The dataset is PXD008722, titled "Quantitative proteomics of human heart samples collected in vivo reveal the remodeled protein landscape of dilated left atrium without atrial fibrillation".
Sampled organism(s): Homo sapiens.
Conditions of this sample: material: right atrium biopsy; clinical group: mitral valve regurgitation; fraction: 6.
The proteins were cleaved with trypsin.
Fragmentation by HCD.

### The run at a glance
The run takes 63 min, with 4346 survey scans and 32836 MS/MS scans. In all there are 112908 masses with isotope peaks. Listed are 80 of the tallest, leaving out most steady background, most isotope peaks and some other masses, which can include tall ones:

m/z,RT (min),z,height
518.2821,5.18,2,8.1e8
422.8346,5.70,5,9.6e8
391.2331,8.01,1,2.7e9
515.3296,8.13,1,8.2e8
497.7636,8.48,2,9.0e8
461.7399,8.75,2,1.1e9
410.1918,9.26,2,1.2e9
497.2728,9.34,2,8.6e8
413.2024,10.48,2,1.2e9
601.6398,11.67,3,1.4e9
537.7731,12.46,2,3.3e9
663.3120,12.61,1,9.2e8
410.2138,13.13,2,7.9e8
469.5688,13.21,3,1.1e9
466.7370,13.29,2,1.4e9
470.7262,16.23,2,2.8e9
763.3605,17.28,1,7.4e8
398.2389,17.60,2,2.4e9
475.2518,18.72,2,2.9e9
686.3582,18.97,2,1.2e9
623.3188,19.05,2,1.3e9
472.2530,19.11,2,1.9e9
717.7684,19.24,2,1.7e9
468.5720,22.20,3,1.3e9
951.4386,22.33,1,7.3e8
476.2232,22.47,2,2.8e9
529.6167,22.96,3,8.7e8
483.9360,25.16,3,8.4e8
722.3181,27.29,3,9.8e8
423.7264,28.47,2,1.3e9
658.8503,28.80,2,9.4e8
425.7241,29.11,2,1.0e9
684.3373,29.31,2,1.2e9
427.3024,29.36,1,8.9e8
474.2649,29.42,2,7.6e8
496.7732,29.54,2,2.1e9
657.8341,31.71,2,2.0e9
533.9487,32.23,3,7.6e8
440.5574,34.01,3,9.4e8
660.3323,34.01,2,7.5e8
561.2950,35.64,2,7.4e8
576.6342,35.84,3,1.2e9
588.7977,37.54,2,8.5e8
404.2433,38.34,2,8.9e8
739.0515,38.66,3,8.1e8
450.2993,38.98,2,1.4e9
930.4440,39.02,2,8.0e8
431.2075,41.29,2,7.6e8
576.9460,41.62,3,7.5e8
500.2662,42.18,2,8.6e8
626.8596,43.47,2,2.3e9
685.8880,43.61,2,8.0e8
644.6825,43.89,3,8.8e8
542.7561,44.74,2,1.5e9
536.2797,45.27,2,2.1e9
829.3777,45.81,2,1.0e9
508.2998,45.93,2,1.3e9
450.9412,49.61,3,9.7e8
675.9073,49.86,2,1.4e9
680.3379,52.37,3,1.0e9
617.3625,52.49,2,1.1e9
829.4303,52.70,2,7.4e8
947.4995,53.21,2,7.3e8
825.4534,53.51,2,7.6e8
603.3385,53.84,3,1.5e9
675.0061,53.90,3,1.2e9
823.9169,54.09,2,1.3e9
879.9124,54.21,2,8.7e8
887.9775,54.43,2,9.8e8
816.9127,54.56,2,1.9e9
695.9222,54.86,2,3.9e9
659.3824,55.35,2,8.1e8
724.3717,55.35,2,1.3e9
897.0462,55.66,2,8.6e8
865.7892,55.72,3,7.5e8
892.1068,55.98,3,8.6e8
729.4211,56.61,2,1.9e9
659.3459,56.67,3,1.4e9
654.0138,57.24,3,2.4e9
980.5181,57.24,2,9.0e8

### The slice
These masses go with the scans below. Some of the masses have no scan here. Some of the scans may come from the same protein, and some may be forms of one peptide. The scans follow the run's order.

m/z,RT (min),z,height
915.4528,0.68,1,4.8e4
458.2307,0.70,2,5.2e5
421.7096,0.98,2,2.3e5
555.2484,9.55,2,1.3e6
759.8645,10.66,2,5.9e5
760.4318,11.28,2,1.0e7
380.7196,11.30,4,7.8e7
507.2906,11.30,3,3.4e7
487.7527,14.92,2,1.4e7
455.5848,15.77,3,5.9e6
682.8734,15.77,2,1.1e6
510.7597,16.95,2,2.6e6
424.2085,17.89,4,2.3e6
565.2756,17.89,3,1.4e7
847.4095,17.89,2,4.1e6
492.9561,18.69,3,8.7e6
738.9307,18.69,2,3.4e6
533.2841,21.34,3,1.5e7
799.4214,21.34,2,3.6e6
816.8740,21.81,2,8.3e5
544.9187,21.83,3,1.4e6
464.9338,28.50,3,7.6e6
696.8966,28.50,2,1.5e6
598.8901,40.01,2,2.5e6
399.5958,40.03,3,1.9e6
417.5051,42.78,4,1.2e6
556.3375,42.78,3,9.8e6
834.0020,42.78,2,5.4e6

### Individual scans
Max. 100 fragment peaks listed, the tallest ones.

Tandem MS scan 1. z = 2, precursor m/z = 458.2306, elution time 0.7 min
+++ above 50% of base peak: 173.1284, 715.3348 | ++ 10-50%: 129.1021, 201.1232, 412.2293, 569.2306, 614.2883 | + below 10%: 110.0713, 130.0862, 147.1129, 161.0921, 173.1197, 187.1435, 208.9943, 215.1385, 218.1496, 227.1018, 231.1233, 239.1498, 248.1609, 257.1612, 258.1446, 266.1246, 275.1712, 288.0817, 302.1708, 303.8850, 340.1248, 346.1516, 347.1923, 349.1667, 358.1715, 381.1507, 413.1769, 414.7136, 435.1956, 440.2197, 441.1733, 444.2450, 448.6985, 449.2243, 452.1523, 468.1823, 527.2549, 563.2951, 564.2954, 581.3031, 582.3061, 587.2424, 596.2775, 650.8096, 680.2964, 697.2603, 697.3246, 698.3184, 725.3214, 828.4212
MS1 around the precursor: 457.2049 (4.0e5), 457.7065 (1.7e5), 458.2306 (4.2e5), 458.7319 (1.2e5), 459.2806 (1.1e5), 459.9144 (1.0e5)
Peak identities:
110.0713,imm. H
129.1021,y1-H2O
130.0862,y1-NH3
147.1129,y1
173.1284,a2
187.1435,int(LT-CO)
201.1232,b2
215.1385,int(LT)
257.1612,y2-H2O
258.1446,y2-NH3
266.1246,int(HQ)
275.1712,y2
302.1708,b3
340.1248,int(SN[Deamidated]H)
349.1667,y6-H2O^2
358.1715,y6^2
381.1507,int(N[Deamidated]HQ)
412.2293,y3
414.7136,y7^2
441.1733,int(TSN[Deamidated]H)
449.2243,prec-H2O^2
468.1823,int(SN[Deamidated]HQ)
527.2549,y4
596.2775,y5-H2O
614.2883,y5
697.3246,y6-H2O
715.3348,y6
828.4212,y7
Suggested sequence: SLTSN[Deamidated]HQK
Chance of being right: 0.99
From: Caveolae-associated protein 2 (CAVIN2, O95810)

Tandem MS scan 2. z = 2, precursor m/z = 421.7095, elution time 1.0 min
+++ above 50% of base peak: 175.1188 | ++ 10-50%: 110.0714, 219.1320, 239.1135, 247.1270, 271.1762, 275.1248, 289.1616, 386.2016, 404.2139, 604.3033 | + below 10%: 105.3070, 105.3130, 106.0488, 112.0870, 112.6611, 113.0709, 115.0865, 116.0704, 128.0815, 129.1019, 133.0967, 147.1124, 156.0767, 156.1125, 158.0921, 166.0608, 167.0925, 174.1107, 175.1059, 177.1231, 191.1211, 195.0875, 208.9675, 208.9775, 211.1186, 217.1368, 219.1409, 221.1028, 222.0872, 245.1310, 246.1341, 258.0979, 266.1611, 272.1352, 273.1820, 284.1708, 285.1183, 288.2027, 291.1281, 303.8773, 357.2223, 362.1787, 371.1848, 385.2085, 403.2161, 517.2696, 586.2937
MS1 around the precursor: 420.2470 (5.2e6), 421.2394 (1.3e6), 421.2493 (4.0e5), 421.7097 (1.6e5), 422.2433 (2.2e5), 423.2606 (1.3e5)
Peak identities:
110.0714,imm. H
112.0870,imm. R-NH3
158.0921,y1-NH3
175.1188,y1
211.1186,a2
221.1028,b2-H2O
239.1135,b2
272.1352,y2-NH3
289.1616,y2
362.1787,y6-H2O^2
371.1848,y6^2
517.2696,y4
586.2937,y5-H2O
604.3033,y5
Suggested sequence: THSLDNR
Chance of being right: 0.95
From: Serine/threonine-protein kinase LMTK2 (LMTK2, Q8IWU2) (or a close relative)

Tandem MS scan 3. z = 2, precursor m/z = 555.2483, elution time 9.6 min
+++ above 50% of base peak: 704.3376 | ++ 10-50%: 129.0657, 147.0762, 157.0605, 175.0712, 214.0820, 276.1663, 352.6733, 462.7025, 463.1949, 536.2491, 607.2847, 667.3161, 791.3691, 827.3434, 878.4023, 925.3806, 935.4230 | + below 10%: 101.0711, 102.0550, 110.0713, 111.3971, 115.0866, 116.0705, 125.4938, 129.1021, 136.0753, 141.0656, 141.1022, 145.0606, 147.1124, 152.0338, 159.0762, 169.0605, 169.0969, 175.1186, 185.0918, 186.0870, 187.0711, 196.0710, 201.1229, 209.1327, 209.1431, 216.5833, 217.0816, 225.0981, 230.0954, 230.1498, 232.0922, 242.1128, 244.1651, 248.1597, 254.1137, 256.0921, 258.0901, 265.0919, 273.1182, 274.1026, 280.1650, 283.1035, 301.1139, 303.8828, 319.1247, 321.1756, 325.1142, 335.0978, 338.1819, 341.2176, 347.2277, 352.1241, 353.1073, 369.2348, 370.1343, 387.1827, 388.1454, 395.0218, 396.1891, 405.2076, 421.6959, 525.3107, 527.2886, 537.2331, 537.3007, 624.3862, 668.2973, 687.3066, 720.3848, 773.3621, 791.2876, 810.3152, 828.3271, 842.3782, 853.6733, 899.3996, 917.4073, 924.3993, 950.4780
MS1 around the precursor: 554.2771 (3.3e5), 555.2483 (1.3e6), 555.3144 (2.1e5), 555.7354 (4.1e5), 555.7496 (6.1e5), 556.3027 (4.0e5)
Peak identities:
102.0550,imm. E
141.1022,int(PA-CO)
145.0606,int(SG)
147.0762,a2
157.0605,b2-H2O
169.0969,int(PA)
175.0712,b2
175.1186,y1
185.0918,int(SP)
214.0820,b3-H2O
232.0922,b3
276.1663,y2
301.1139,b4-H2O
319.1247,b4
352.6733,y6^2
387.1827,y7-H2O^2
388.1454,b5-H2O
396.1891,y7^2
405.2076,y3
536.2491,y4
607.2847,y5
687.3066,y6-NH3
704.3376,y6
773.3621,y7-H2O
791.3691,y7
878.4023,y8
917.4073,y9-H2O
935.4230,y9
Suggested sequence: SSGSSPAMETR
Chance of being right: 0.99
From: Microtubule-associated serine/threonine-protein kinase 2 (MAST2, Q6P0Q8)

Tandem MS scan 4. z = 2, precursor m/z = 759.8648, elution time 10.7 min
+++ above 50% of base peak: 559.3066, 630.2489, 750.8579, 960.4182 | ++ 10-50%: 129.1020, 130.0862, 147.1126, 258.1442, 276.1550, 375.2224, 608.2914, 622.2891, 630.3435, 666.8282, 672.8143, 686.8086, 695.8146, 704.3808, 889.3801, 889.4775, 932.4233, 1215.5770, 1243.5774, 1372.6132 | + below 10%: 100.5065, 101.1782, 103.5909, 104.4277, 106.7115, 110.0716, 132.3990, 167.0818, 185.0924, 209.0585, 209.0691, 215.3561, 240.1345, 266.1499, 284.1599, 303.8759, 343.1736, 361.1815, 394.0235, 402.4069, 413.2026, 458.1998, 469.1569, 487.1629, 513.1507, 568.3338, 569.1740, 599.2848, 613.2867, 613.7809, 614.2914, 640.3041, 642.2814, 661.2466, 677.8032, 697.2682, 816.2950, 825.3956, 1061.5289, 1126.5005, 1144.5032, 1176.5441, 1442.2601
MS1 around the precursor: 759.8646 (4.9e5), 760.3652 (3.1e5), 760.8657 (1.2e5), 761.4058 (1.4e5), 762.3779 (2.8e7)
Peak identities:
129.1020,y1-H2O
130.0862,y1-NH3
147.1126,y1
167.0818,int(PS-H2O)
185.0924,int(PS)
258.1442,y2-H2O
266.1499,int(PSV-H2O)
276.1550,y2
284.1599,int(PSV)
343.1736,b3
375.2224,y3
413.2026,int(PSVE)
458.1998,b4
559.3066,y5
613.2867,b12-H2O^2
613.7809,b12-NH3^2
622.2891,b12^2
630.2489,b6
630.3435,y6
666.8282,y12^2
677.8032,b13-H2O^2
686.8086,b13^2
750.8579,prec-H2O^2
889.3801,b8
889.4775,y8
932.4233,a9
960.4182,b9
1061.5289,y10
1126.5005,b11-H2O
1144.5032,b11
1176.5441,y11
1215.5770,a12
1243.5774,b12
1372.6132,b13
Suggested sequence: ADRDGDKMAPSVEK
Chance of being right: 0.99
From: Cytoplasmic dynein 1 heavy chain 1 (DYNC1H1, Q14204)

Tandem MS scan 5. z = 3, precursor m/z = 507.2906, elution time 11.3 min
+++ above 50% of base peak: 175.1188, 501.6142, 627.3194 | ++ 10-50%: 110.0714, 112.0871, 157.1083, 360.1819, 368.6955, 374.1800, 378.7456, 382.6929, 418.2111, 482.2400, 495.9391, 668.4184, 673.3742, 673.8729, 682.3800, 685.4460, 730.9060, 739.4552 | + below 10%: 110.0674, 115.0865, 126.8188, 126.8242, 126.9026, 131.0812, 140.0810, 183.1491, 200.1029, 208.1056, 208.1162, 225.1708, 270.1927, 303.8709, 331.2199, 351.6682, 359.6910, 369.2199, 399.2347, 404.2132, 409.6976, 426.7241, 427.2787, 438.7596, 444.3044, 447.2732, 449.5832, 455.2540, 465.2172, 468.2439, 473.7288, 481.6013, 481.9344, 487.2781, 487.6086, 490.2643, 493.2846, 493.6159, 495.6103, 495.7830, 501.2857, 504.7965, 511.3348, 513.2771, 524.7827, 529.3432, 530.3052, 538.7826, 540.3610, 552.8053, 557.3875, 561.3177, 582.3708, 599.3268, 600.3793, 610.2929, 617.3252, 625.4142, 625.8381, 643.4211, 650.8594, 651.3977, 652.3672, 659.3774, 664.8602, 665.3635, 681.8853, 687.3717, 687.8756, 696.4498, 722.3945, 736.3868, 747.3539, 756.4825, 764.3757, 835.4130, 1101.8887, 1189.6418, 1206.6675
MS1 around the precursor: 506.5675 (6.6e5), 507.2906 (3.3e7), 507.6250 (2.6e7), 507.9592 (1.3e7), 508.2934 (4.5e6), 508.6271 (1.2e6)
Peak identities:
110.0714,imm. H
112.0871,imm. R-NH3
157.1083,y1-H2O
175.1188,y1
200.1029,int(AQ)
270.1927,b2
331.2199,y2
374.1800,b6-NH3^2
378.7456,y6^2
382.6929,b6^2
399.2347,b3
409.6976,b7-NH3^2
418.2111,b7^2
427.2787,y3-NH3
438.7596,y7-NH3^2
444.3044,y3
447.2732,y7^2
455.2540,y11^3
473.7288,b8-NH3^2
482.2400,b8^2
495.7830,y8-NH3^2
501.2857,prec-H2O^3
501.6142,prec-NH3^3
511.3348,int(QLLR)
513.2771,b4
538.7826,b9^2
540.3610,y4-NH3
552.8053,y9-NH3^2
557.3875,y4
561.3177,y9^2
599.3268,a5
610.2929,b5-NH3
617.3252,y10-NH3^2
625.8381,y10^2
627.3194,b5
664.8602,b11-NH3^2
665.3635,b11-NH3^2+i
668.4184,y5-NH3
673.3742,b11^2
673.8729,y11-NH3^2
682.3800,y11^2
685.4460,y5
736.3868,a6
739.4552,y6-NH3
747.3539,b6-NH3
756.4825,y6
764.3757,b6
835.4130,b7
1189.6418,b10
Suggested sequence: RLENNHAQLLRR
Chance of being right: 0.99
From: Caveolae-associated protein 2 (CAVIN2, O95810)

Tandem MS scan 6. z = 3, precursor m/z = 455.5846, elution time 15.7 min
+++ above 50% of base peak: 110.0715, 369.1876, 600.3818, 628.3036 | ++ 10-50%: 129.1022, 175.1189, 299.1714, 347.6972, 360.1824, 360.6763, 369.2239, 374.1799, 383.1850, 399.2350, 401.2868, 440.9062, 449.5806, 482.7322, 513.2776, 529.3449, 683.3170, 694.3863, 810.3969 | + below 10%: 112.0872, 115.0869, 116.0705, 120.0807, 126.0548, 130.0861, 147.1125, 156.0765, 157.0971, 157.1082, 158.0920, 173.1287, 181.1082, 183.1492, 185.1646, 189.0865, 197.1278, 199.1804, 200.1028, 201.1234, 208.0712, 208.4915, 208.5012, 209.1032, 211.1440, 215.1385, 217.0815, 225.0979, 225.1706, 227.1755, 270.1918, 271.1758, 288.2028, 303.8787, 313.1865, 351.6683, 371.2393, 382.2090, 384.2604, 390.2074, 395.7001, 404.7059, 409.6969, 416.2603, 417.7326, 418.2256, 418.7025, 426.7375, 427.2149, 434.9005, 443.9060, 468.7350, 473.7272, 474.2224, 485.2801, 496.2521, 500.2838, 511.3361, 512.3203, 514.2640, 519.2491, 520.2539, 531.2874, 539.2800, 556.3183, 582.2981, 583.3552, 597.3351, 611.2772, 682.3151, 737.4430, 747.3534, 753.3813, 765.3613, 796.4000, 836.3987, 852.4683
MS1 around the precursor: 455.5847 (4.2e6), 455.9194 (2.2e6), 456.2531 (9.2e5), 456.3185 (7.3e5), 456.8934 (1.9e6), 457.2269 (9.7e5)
Compared with scan 5, this peptide measures about 155.12 Da lighter. Shared peaks include scan 5's b2, b3, b4 and y1.
Peak identities:
110.0715,imm. H
112.0872,imm. R-NH3
157.1082,y1-H2O
158.0920,y1-NH3
175.1189,y1
181.1082,int(HA-CO)
199.1804,int(LL-CO)
200.1028,int(AQ)
209.1032,int(HA)
227.1755,int(LL)
270.1918,b2
271.1758,y2-NH3
288.2028,y2
313.1865,int(AQL)
369.2239,y6^2
371.2393,a3
374.1799,b6-H2O^2
382.2090,b3-NH3
383.1850,b6^2
384.2604,y3-NH3
399.2350,b3
401.2868,y3
409.6969,b7-H2O^2
418.2256,y7-NH3^2
418.7025,b7^2
426.7375,y7^2
449.5806,prec-H2O^3
473.7272,b8-H2O^2
474.2224,b8-NH3^2
482.7322,b8^2
485.2801,a4
496.2521,b4-NH3
511.3361,y4-H2O
512.3203,y4-NH3
513.2776,b4
529.3449,y4
539.2800,b9^2
583.3552,y5-NH3
600.3818,y5
611.2772,b5-NH3
628.3036,b5
737.4430,y6
747.3534,b6-H2O
765.3613,b6
836.3987,b7
852.4683,y7
Suggested sequence: RLENN[Deamidated]HAQLLR
Chance of being right: 0.99
From: Caveolae-associated protein 2 (CAVIN2, O95810)

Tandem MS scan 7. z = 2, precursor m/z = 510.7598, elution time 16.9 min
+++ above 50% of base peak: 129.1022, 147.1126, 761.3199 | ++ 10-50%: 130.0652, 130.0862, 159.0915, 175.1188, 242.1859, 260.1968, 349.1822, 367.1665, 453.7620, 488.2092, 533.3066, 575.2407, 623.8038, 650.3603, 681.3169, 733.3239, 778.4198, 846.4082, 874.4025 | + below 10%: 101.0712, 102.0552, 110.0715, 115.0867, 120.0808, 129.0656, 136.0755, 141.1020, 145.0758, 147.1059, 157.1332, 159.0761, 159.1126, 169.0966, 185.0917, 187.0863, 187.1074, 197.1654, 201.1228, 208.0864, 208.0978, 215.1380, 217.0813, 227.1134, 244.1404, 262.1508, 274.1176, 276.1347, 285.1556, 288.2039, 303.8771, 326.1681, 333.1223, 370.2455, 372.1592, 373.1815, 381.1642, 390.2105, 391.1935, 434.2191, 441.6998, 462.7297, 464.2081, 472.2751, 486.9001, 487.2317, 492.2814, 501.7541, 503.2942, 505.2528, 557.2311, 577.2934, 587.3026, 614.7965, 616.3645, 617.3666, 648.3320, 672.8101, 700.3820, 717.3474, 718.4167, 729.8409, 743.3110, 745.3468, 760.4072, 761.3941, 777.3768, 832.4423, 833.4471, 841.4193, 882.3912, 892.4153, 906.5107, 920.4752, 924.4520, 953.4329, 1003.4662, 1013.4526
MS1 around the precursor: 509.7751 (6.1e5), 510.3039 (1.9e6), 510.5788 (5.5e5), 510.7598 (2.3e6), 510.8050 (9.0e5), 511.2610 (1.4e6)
Peak identities:
102.0552,imm. E
129.1022,y1-H2O
130.0862,y1-NH3
147.1126,y1
159.0915,imm. W
227.1134,b2-NH3
244.1404,b2
260.1968,y2
372.1592,b6-H2O^2
373.1815,b3
381.1642,b6^2
488.2092,b4
501.7541,prec-H2O^2
533.3066,y4
557.2311,b5-H2O
575.2407,b5
648.3320,y5
733.3239,a6
743.3110,b6-H2O
761.3199,b6
777.3768,y6
846.4082,a7
874.4025,b7
Suggested sequence: SREDSWLK
Chance of being right: 0.99
From: Protein NipSnap homolog 2 (NIPSNAP2, O75323)
Likely interfering peptide: IKQFLQSR/2 at m/z 510.30, with y1 175.1188, b2 242.1859, y2 262.1508, b3 370.2455, y3 390.2105, y4 503.2942, y5 650.3603, y6 778.4198, y7 906.5107

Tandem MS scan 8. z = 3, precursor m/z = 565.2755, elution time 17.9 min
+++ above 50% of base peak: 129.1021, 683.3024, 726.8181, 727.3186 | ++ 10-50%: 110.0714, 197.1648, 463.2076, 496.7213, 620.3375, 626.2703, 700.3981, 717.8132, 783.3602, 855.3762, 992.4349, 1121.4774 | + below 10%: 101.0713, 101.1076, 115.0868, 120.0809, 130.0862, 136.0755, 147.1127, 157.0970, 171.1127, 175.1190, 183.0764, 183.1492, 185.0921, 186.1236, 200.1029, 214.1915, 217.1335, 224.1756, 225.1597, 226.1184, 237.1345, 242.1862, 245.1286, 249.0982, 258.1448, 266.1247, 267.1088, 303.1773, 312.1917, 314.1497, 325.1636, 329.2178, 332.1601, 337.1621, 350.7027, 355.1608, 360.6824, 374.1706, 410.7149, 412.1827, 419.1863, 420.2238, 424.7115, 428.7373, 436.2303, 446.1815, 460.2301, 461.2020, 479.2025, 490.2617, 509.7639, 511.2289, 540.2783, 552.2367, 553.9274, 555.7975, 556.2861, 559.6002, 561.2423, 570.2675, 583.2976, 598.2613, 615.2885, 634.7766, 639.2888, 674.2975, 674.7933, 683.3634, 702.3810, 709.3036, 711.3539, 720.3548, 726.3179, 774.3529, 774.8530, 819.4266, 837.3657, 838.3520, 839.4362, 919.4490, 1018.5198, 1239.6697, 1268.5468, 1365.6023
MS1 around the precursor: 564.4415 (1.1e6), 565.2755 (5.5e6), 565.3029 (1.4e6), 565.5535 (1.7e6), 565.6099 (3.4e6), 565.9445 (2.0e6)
Peak identities:
101.0713,imm. Q
101.1076,a1
110.0714,imm. H
120.0809,imm. F
136.0755,imm. Y
157.0970,int(SP-CO)
175.1190,y1
185.0921,int(SP)
214.1915,a2
217.1335,int(PF-CO)
224.1756,b2-H2O
225.1597,b2-NH3
242.1862,b2
245.1286,int(PF)
249.0982,int(EH-H2O)
266.1247,int(HQ)
267.1088,int(EH)
303.1773,y2
312.1917,b3-NH3
314.1497,int(SPF-H2O)
329.2178,b3
332.1601,int(SPF)
355.1608,y5-H2O^2
374.1706,int(PFE)
419.1863,y6-H2O^2
420.2238,b7^2
446.1815,y3-NH3
461.2020,int(SPFE)
463.2076,y3
496.7213,y7^2
511.2289,int(PFEH)
552.2367,y8-H2O^2
559.6002,prec-NH3^3
561.2423,y8^2
626.2703,y4
634.7766,y9^2
639.2888,int(PFEHQ)
674.2975,y10-H2O^2
674.7933,y10-NH3^2
683.3024,y10^2
702.3810,b6
709.3036,y5-H2O
717.8132,y11-H2O^2
726.8181,y11^2
727.3186,y5
774.3529,y12-H2O^2
774.8530,y12-NH3^2
783.3602,y12^2
837.3657,y6-H2O
838.3520,y6-NH3
839.4362,b7
855.3762,y6
992.4349,y7
1121.4774,y8
1268.5468,y9
1365.6023,y10
Suggested sequence: KISPFEHQTYC[Carbamidomethyl]QR
Chance of being right: 0.99
From: Mitogen-activated protein kinase 1 (MAPK1, P28482) (or a close relative)
Likely interfering peptide: AQHVFQHAVPQEGKPITNQK/4 at m/z 565.05, with y1 147.1127, b2 200.1029, b3 337.1621, b4 436.2303, y4 490.2617, b5 583.2976, y6 700.3981, b6 711.3539, b8 919.4490, b9 1018.5198, y11 1239.6697

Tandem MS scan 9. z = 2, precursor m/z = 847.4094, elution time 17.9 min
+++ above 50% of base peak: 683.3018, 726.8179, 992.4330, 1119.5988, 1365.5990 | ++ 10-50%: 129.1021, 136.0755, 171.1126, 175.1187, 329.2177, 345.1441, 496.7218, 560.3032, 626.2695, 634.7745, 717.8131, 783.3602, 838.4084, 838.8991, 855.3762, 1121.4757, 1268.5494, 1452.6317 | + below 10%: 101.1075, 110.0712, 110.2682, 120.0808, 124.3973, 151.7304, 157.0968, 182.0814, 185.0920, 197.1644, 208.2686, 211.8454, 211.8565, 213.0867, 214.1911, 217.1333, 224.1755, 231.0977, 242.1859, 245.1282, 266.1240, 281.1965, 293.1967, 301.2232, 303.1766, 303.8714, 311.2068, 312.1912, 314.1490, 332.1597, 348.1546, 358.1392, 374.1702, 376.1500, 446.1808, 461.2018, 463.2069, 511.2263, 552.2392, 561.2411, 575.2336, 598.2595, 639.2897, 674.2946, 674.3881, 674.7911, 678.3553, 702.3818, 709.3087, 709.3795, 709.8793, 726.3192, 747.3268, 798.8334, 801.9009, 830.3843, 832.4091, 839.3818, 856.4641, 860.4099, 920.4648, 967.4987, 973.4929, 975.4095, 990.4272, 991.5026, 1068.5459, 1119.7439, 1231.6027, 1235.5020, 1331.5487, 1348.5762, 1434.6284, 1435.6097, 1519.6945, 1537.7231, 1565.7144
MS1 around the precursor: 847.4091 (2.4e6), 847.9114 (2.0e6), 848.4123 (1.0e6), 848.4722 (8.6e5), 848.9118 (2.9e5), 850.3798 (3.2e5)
The same neutral mass as scan 8, at another charge and at about the same time. Recurring here: scan 8's y8, y8^2, y9, y9^2, y10, y10^2, y11^2 and y12^2.
Peak identities:
101.1075,a1
110.0712,imm. H
120.0808,imm. F
136.0755,imm. Y
157.0968,int(SP-CO)
175.1187,y1
185.0920,int(SP)
214.1911,a2
217.1333,int(PF-CO)
224.1755,b2-H2O
242.1859,b2
245.1282,int(PF)
266.1240,int(HQ)
301.2232,a3
303.1766,y2
311.2068,b3-H2O
312.1912,b3-NH3
314.1490,int(SPF-H2O)
329.2177,b3
332.1597,int(SPF)
374.1702,int(PFE)
446.1808,y3-NH3
461.2018,int(SPFE)
463.2069,y3
496.7218,y7^2
511.2263,int(PFEH)
552.2392,y8-H2O^2
561.2411,y8^2
626.2695,y4
634.7745,y9^2
639.2897,int(PFEHQ)
674.2946,y10-H2O^2
674.3881,a6
674.7911,y10-NH3^2
683.3018,y10^2
702.3818,b6
709.3087,y5-H2O
717.8131,y11-H2O^2
726.8179,y11^2
783.3602,y12^2
838.4084,prec-H2O^2
838.8991,prec-NH3^2
855.3762,y6
967.4987,b8
975.4095,y7-NH3
992.4330,y7
1068.5459,b9
1121.4757,y8
1231.6027,b10
1268.5494,y9
1348.5762,y10-NH3
1365.5990,y10
1434.6284,y11-H2O
1435.6097,y11-NH3
1452.6317,y11
1519.6945,b12
1565.7144,y12
Suggested sequence: KISPFEHQTYC[Carbamidomethyl]QR
Chance of being right: 0.99
From: Mitogen-activated protein kinase 1 (MAPK1, P28482) (or a close relative)

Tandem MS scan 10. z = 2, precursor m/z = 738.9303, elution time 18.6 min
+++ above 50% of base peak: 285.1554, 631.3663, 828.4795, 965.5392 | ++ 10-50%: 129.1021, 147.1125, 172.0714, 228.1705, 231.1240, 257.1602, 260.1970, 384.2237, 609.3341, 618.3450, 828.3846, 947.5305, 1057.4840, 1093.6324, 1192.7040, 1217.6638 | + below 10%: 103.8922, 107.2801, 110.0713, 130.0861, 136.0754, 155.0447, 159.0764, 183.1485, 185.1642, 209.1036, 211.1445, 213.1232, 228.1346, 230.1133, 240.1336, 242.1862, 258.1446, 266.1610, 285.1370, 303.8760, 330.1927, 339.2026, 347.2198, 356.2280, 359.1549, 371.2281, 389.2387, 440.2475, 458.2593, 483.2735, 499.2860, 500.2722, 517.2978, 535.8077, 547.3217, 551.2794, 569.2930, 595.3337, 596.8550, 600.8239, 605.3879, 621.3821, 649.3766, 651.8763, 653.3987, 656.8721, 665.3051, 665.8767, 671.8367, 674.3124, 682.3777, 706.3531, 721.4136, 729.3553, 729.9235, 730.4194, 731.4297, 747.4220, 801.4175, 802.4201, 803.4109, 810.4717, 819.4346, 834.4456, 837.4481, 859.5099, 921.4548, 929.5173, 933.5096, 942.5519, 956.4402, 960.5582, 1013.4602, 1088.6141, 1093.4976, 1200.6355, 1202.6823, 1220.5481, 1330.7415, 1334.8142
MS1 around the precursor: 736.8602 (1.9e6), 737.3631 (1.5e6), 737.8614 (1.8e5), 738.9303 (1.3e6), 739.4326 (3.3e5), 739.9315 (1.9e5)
Peak identities:
110.0713,imm. H
129.1021,y1-H2O
130.0861,y1-NH3
147.1125,y1
155.0447,b2-NH3
172.0714,b2
183.1485,int(PL-CO)
211.1445,int(PL)
228.1346,int(NI)
228.1705,int(VK)
230.1133,int(TQ)
242.1862,y2-H2O
257.1602,a3
260.1970,y2
266.1610,int(KH)
285.1554,b3
356.2280,a4
359.1549,int(TQE)
371.2281,y3-H2O
384.2237,b4
389.2387,y3
440.2475,int(PLTQ)
483.2735,y8^2
499.2860,y4-H2O
500.2722,y4-NH3
517.2978,y4
535.8077,b10-H2O^2
547.3217,y9^2
569.2930,int(PLTQE)
596.8550,y10^2
600.8239,b11-NH3^2
609.3341,b11^2
618.3450,y5
621.3821,a6
631.3663,b6-H2O
649.3766,b6
653.3987,y11^2
656.8721,b12-H2O^2
665.8767,b12^2
682.3777,int(PLTQEL)
729.9235,prec-H2O^2
730.4194,prec-NH3^2
731.4297,y6
810.4717,y7-H2O
828.4795,y7
859.5099,b8
942.5519,b9-H2O
947.5305,y8-H2O
960.5582,b9
965.5392,y8
1088.6141,b10
1093.6324,y9
1192.7040,y10
1200.6355,b11-NH3
1217.6638,b11
1330.7415,b12
Suggested sequence: GNIVKHPLTQELK
Chance of being right: 0.99
From: Small ribosomal subunit protein bS6m (MRPS6, P82932)

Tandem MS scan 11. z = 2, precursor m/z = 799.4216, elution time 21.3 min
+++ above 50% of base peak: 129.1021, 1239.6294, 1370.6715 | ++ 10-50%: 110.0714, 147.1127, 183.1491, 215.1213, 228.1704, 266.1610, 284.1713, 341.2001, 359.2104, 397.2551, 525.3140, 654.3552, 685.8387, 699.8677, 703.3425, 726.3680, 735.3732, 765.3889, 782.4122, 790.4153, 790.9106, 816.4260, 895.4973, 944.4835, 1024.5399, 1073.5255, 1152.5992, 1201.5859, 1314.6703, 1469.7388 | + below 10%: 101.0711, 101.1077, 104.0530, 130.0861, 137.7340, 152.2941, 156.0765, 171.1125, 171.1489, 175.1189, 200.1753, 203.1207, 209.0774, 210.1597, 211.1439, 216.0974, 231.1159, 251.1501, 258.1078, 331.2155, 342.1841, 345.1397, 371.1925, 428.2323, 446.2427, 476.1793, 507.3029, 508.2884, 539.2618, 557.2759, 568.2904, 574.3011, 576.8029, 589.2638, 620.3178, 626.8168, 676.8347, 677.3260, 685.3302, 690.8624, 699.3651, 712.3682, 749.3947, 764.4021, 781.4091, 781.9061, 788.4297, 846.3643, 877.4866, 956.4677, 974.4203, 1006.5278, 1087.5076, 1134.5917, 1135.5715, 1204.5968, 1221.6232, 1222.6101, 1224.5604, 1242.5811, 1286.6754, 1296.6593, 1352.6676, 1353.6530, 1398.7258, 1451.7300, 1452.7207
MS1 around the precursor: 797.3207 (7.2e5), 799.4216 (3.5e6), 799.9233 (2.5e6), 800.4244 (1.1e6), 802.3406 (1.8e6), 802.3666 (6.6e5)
Peak identities:
101.0711,imm. Q
101.1077,a1
104.0530,imm. M
110.0714,imm. H
129.1021,y1-H2O
130.0861,y1-NH3
147.1127,y1
200.1753,a2
203.1207,int(VM-CO)
210.1597,b2-H2O
211.1439,b2-NH3
216.0974,int(SQ)
228.1704,b2
231.1159,int(VM)
251.1501,int(LH)
258.1078,int(QE)
266.1610,y2-H2O
284.1713,y2
331.2155,a3
341.2001,b3-H2O
342.1841,b3-NH3
345.1397,int(SQE)
359.2104,b3
371.1925,int(QEI)
397.2551,y3
428.2323,b4-H2O
446.2427,b4
476.1793,int(MSQE)
507.3029,y4-H2O
508.2884,y4-NH3
525.3140,y4
557.2759,b5-NH3
568.2904,y9-NH3^2
574.3011,b5
576.8029,y9^2
620.3178,y10^2
654.3552,y5
676.8347,y11-H2O^2
677.3260,y11-NH3^2
685.3302,b6-H2O
685.8387,y11^2
703.3425,b6
726.3680,b12^2
735.3732,y12^2
764.4021,y6-H2O
765.3889,y6-NH3
782.4122,y6
788.4297,a7
790.4153,prec-H2O^2
790.9106,prec-NH3^2
816.4260,b7
877.4866,y7-H2O
895.4973,y7
944.4835,b8
1006.5278,y8-H2O
1024.5399,y8
1073.5255,b9
1134.5917,y9-H2O
1135.5715,y9-NH3
1152.5992,y9
1201.5859,b10
1221.6232,y10-H2O
1222.6101,y10-NH3
1239.6294,y10
1286.6754,a11
1296.6593,b11-H2O
1314.6703,b11
1352.6676,y11-H2O
1353.6530,y11-NH3
1370.6715,y11
1451.7300,b12
1452.7207,y12-NH3
1469.7388,y12
Suggested sequence: KVMSQEIQEQLHK
Chance of being right: 0.99
From: Cytoplasmic dynein 1 heavy chain 1 (DYNC1H1, Q14204)

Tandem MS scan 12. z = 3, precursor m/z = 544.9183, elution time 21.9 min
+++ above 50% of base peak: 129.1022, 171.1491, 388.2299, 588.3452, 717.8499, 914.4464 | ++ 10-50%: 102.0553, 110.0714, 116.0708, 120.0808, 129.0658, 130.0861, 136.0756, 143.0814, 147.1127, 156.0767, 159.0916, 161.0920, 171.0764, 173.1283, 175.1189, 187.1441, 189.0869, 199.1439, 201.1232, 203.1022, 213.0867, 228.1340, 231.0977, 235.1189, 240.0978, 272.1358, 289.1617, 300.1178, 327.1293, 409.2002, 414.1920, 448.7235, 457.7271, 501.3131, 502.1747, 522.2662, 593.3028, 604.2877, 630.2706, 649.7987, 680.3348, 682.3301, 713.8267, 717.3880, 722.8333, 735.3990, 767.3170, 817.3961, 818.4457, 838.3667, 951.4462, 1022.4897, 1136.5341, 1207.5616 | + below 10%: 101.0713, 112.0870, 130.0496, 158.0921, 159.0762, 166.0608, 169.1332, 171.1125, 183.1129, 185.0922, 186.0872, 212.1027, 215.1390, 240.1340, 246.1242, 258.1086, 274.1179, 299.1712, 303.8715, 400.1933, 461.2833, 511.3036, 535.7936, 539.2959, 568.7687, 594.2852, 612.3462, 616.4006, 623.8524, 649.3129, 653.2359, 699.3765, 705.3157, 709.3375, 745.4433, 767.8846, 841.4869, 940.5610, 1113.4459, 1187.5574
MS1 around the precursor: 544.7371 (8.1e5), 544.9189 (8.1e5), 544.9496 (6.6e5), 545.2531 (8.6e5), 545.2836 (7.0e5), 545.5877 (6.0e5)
Peak identities:
101.0713,imm. Q
102.0553,imm. E
110.0714,imm. H
112.0870,imm. R-NH3
136.0756,imm. Y
158.0921,y1-NH3
159.0916,imm. W
161.0920,a2
171.0764,b2-H2O
175.1189,y1
189.0869,b2
300.1178,b3-H2O
400.1933,y7-H2O^2
409.2002,y7^2
448.7235,y8-H2O^2
457.7271,y8^2
522.2662,y4
593.3028,y5
594.2852,y10^2
649.3129,y11-H2O^2
649.7987,y11-NH3^2
680.3348,y6
713.8267,y12-H2O^2
722.8333,y12^2
817.3961,y7
914.4464,y8
1187.5574,y10
Suggested sequence: STEQSWPHSAPYSR
Chance of being right: 0.99
From: Serine/threonine-protein kinase LMTK2 (LMTK2, Q8IWU2)

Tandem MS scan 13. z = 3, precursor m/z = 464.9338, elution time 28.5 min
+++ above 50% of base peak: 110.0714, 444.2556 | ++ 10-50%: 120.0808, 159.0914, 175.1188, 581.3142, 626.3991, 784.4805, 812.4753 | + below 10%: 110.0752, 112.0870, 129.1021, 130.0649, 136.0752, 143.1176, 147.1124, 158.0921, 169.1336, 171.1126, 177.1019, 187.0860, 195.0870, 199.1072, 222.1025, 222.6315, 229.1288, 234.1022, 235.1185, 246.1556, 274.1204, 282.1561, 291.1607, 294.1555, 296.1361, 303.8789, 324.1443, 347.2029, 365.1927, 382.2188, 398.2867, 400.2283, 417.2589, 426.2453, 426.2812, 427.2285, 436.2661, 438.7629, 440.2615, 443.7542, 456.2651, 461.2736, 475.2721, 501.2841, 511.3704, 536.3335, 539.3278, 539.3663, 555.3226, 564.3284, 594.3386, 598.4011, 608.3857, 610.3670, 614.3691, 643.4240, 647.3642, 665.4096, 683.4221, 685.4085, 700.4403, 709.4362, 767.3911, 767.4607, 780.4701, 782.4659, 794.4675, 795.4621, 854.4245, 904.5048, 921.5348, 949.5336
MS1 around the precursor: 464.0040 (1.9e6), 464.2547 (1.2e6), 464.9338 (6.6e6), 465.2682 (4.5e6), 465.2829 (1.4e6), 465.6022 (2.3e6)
Peak identities:
110.0714,imm. H
112.0870,imm. R-NH3
120.0808,b2-NH3^2
143.1176,int(GI-CO)
158.0921,y1-NH3
159.0914,imm. W
171.1126,int(GI)
175.1188,y1
199.1072,int(PT)
222.6315,y4^2
229.1288,y2-NH3
235.1185,int(HP)
246.1556,y2
274.1204,int(SW)
282.1561,y5-H2O^2
291.1607,y5^2
324.1443,int(WH)
347.2029,y3
398.2867,a4
426.2453,y4-H2O
426.2812,b4
427.2285,y4-NH3
444.2556,y4
475.2721,b8^2
511.3704,a5
539.3663,b5
581.3142,y5
598.4011,a6
608.3857,b6-H2O
626.3991,b6
767.3911,y6
784.4805,a7
794.4675,b7-H2O
812.4753,b7
854.4245,y7
921.5348,a8
949.5336,b8
Suggested sequence: RVGILSWHPTAR
Chance of being right: 0.99
From: Coronin-6 (CORO6, Q6QEF8)
Likely interfering peptide: KVLC[Carbamidomethyl]LAVAVGHVK/3 at m/z 465.28, with y1 147.1124, y4 440.2615, b4 501.2841, y5 539.3278, y6 610.3670, b5 614.3691, b6 685.4085, y7 709.4362, y8 780.4701

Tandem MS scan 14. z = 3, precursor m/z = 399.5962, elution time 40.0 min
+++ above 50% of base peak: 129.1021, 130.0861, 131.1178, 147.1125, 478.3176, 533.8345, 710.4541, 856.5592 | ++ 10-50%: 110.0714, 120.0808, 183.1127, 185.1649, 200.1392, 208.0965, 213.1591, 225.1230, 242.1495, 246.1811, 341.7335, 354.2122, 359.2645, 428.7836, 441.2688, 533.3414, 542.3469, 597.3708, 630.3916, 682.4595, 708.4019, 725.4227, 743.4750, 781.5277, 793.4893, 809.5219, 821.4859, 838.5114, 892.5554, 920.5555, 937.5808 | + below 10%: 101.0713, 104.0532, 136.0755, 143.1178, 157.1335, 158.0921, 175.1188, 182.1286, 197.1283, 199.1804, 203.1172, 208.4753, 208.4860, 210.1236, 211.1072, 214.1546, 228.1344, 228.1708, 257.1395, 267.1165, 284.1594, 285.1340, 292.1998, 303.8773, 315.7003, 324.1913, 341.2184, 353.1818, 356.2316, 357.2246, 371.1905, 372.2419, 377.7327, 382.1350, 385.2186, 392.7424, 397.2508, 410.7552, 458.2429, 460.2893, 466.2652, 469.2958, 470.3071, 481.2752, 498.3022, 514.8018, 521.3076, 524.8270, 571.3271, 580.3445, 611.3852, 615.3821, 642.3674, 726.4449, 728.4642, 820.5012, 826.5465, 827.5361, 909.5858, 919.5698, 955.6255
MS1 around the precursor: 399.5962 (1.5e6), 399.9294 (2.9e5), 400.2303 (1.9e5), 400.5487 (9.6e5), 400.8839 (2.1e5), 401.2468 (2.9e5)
Peak identities:
101.0713,imm. Q
129.1021,y1-H2O
130.0861,y1-NH3
147.1125,y1
185.1649,int(VL-CO)
200.1392,int(QV-CO)
213.1591,int(VL)
214.1546,a2
225.1230,b2-NH3
228.1344,int(QV)
228.1708,y2-H2O
242.1495,b2
246.1811,y2
315.7003,y5^2
324.1913,b3-NH3
341.2184,b3
359.2645,y3
372.2419,y6^2
385.2186,int(LRD)
410.7552,b7-H2O^2
428.7836,y7^2
478.3176,y8^2
498.3022,int(LLRD)
533.3414,y9-H2O^2
533.8345,y9-NH3^2
542.3469,y9^2
630.3916,y5
726.4449,y6-NH3
743.4750,y6
820.5012,b7-H2O
821.4859,b7-NH3
838.5114,b7
856.5592,y7
955.6255,y8
Suggested sequence: LQVLLRDIVK
Chance of being right: 0.99
From: Cytoplasmic dynein 1 heavy chain 1 (DYNC1H1, Q14204)

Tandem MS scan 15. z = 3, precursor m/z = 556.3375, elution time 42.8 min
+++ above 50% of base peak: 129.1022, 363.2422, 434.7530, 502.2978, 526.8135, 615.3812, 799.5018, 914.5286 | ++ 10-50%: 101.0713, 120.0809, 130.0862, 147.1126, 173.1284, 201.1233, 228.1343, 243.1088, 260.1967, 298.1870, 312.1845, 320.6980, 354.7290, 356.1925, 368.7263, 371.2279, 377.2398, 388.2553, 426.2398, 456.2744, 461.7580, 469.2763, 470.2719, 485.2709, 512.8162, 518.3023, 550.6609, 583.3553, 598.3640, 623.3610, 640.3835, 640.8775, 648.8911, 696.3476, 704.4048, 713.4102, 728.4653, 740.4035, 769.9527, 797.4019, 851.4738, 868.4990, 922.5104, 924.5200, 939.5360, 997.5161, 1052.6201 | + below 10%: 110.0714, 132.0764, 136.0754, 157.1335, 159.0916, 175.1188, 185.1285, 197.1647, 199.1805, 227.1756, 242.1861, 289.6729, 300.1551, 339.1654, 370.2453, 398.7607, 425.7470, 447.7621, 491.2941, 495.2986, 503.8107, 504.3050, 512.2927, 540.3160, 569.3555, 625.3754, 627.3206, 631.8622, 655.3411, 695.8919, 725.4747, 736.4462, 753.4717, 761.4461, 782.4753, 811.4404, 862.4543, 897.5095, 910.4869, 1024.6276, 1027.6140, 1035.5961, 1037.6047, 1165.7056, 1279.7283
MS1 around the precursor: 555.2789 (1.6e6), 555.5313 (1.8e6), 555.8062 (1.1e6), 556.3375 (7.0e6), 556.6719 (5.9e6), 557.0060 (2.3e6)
Peak identities:
101.0713,imm. Q
129.1022,y1-H2O
130.0862,y1-NH3
147.1126,y1
157.1335,int(AL-CO)
185.1285,int(AL)
199.1805,int(LL-CO)
227.1756,int(LL)
228.1343,int(NL)
242.1861,b2
243.1088,int(QN)
260.1967,y2
300.1551,int(LDA)
312.1845,b5-NH3^2
320.6980,b5^2
356.1925,int(QNL)
368.7263,b6-NH3^2
370.2453,y3-H2O
371.2279,y3-NH3
377.2398,b6^2
388.2553,y3
425.7470,b7-H2O^2
426.2398,b7-NH3^2
434.7530,b7^2
461.7580,b8-NH3^2
469.2763,int(LLNQ)
470.2719,b8^2
485.2709,y4-NH3
502.2978,y4
512.2927,int(LRQN)
518.3023,b9-NH3^2
526.8135,b9^2
550.6609,prec-NH3^3
583.3553,b10^2
615.3812,y5
623.3610,b5-NH3
631.8622,b11-NH3^2
640.3835,b5
695.8919,b12-NH3^2
704.4048,b12^2
713.4102,y12^2
725.4747,a6
728.4653,y6
736.4462,b6-NH3
753.4717,b6
761.4461,y13-NH3^2
769.9527,y13^2
782.4753,y7-NH3
799.5018,y7
851.4738,b7-NH3
868.4990,b7
897.5095,y8-NH3
914.5286,y8
922.5104,b8-NH3
939.5360,b8
1024.6276,a9
1027.6140,y9
1035.5961,b9-NH3
1052.6201,b9
1165.7056,b10
Suggested sequence: KLRQNLDALLNQLK
Chance of being right: 0.99
From: Cytoplasmic dynein 1 heavy chain 1 (DYNC1H1, Q14204)

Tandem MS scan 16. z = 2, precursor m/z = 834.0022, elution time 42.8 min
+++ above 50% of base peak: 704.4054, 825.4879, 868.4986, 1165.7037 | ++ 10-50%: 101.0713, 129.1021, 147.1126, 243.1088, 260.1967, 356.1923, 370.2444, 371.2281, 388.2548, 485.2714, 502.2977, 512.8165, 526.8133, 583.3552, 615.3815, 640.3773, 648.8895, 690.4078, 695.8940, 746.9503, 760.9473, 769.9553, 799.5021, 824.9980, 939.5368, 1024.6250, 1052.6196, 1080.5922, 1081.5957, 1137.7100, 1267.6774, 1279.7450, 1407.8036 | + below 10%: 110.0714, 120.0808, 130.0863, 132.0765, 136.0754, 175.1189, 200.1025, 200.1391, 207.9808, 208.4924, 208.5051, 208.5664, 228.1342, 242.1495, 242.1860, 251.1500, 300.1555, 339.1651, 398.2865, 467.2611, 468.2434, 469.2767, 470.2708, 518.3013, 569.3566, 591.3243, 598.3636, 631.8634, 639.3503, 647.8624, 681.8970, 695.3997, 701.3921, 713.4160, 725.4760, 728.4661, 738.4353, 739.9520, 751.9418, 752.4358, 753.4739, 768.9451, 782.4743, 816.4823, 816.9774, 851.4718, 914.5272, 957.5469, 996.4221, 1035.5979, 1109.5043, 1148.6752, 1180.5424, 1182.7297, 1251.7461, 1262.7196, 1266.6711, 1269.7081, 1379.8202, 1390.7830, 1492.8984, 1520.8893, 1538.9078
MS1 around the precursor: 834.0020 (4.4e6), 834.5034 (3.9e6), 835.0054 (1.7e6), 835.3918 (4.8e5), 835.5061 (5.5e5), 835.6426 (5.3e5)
The same neutral mass as scan 15, at another charge and at about the same time. The peaks in common include that scan's y3, y4, y5, y6, y7, y8, y12^2 and y13^2.
Peak identities:
101.0713,imm. Q
129.1021,y1-H2O
130.0863,y1-NH3
147.1126,y1
200.1391,int(NL-CO)
228.1342,int(NL)
242.1495,int(QL)
242.1860,b2
243.1088,int(QN)
260.1967,y2
300.1555,int(LDA)
356.1923,int(QNL)
370.2444,y3-H2O
371.2281,y3-NH3
388.2548,y3
398.2865,b3
469.2767,int(LLNQ)
470.2708,b8^2
485.2714,y4-NH3
502.2977,y4
518.3013,b9-NH3^2
526.8133,b9^2
583.3552,b10^2
615.3815,y5
631.8634,b11-NH3^2
695.3997,b12-H2O^2
695.8940,b12-NH3^2
704.4054,b12^2
713.4160,y12^2
725.4760,a6
728.4661,y6
751.9418,b13-H2O^2
752.4358,b13-NH3^2
753.4739,b6
760.9473,b13^2
769.9553,y13^2
782.4743,y7-NH3
799.5021,y7
824.9980,prec-H2O^2
825.4879,prec-NH3^2
851.4718,b7-NH3
868.4986,b7
914.5272,y8
939.5368,b8
1024.6250,a9
1035.5979,b9-NH3
1052.6196,b9
1137.7100,a10
1148.6752,b10-NH3
1165.7037,b10
1251.7461,a11
1262.7196,b11-NH3
1269.7081,y11
1279.7450,b11
1390.7830,b12-NH3
1407.8036,b12
1492.8984,a13
1520.8893,b13
1538.9078,y13
Suggested sequence: KLRQNLDALLNQLK
Chance of being right: 0.99
From: Cytoplasmic dynein 1 heavy chain 1 (DYNC1H1, Q14204)

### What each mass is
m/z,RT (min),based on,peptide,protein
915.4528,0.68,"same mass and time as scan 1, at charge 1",SLTSN[Deamidated]HQK,CAVIN2
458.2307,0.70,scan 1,SLTSN[Deamidated]HQK,CAVIN2
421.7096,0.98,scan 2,THSLDNR,LMTK2 (or a close relative)
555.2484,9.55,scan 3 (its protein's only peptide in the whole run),SSGSSPAMETR,MAST2 (rests on one peptide)
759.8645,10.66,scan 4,ADRDGDKMAPSVEK,DYNC1H1
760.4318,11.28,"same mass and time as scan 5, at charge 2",RLENNHAQLLRR,CAVIN2
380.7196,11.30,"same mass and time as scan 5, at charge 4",RLENNHAQLLRR,CAVIN2
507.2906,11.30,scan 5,RLENNHAQLLRR,CAVIN2
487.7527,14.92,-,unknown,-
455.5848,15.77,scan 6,RLENN[Deamidated]HAQLLR,CAVIN2
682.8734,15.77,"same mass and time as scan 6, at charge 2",RLENN[Deamidated]HAQLLR,CAVIN2
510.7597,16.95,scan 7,SREDSWLK,NIPSNAP2
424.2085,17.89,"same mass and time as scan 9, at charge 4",KISPFEHQTYC[Carbamidomethyl]QR,MAPK1 (or a close relative)
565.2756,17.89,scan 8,KISPFEHQTYC[Carbamidomethyl]QR,MAPK1 (or a close relative)
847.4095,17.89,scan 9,KISPFEHQTYC[Carbamidomethyl]QR,MAPK1 (or a close relative)
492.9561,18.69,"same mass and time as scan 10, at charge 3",GNIVKHPLTQELK,MRPS6
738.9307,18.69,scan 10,GNIVKHPLTQELK,MRPS6
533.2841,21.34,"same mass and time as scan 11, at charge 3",KVMSQEIQEQLHK,DYNC1H1
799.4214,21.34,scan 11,KVMSQEIQEQLHK,DYNC1H1
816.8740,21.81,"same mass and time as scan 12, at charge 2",STEQSWPHSAPYSR,LMTK2
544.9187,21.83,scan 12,STEQSWPHSAPYSR,LMTK2
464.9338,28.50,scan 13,RVGILSWHPTAR,CORO6
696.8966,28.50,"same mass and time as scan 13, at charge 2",RVGILSWHPTAR,CORO6
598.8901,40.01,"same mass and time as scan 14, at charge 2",LQVLLRDIVK,DYNC1H1
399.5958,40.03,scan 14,LQVLLRDIVK,DYNC1H1
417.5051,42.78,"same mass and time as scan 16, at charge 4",KLRQNLDALLNQLK,DYNC1H1
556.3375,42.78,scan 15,KLRQNLDALLNQLK,DYNC1H1
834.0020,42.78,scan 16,KLRQNLDALLNQLK,DYNC1H1

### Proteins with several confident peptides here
- Scans 1, 5 and 6: 3 peptides of Caveolae-associated protein 2 (CAVIN2, O95810). These scans cover residues 141-152 and 274-281 of its 425 residues.
- Scans 2 and 12: 2 peptides of Serine/threonine-protein kinase LMTK2 (LMTK2, Q8IWU2). These scans cover residues 876-882 and 1457-1470 of its 1503 residues. 1 of the peptides could also come from a close relative.
- Scans 4, 11, 14, 15 and 16: 4 peptides of Cytoplasmic dynein 1 heavy chain 1 (DYNC1H1, Q14204). These scans cover residues 171-184, 430-439, 1358-1371 and 3254-3266 of its 4646 residues.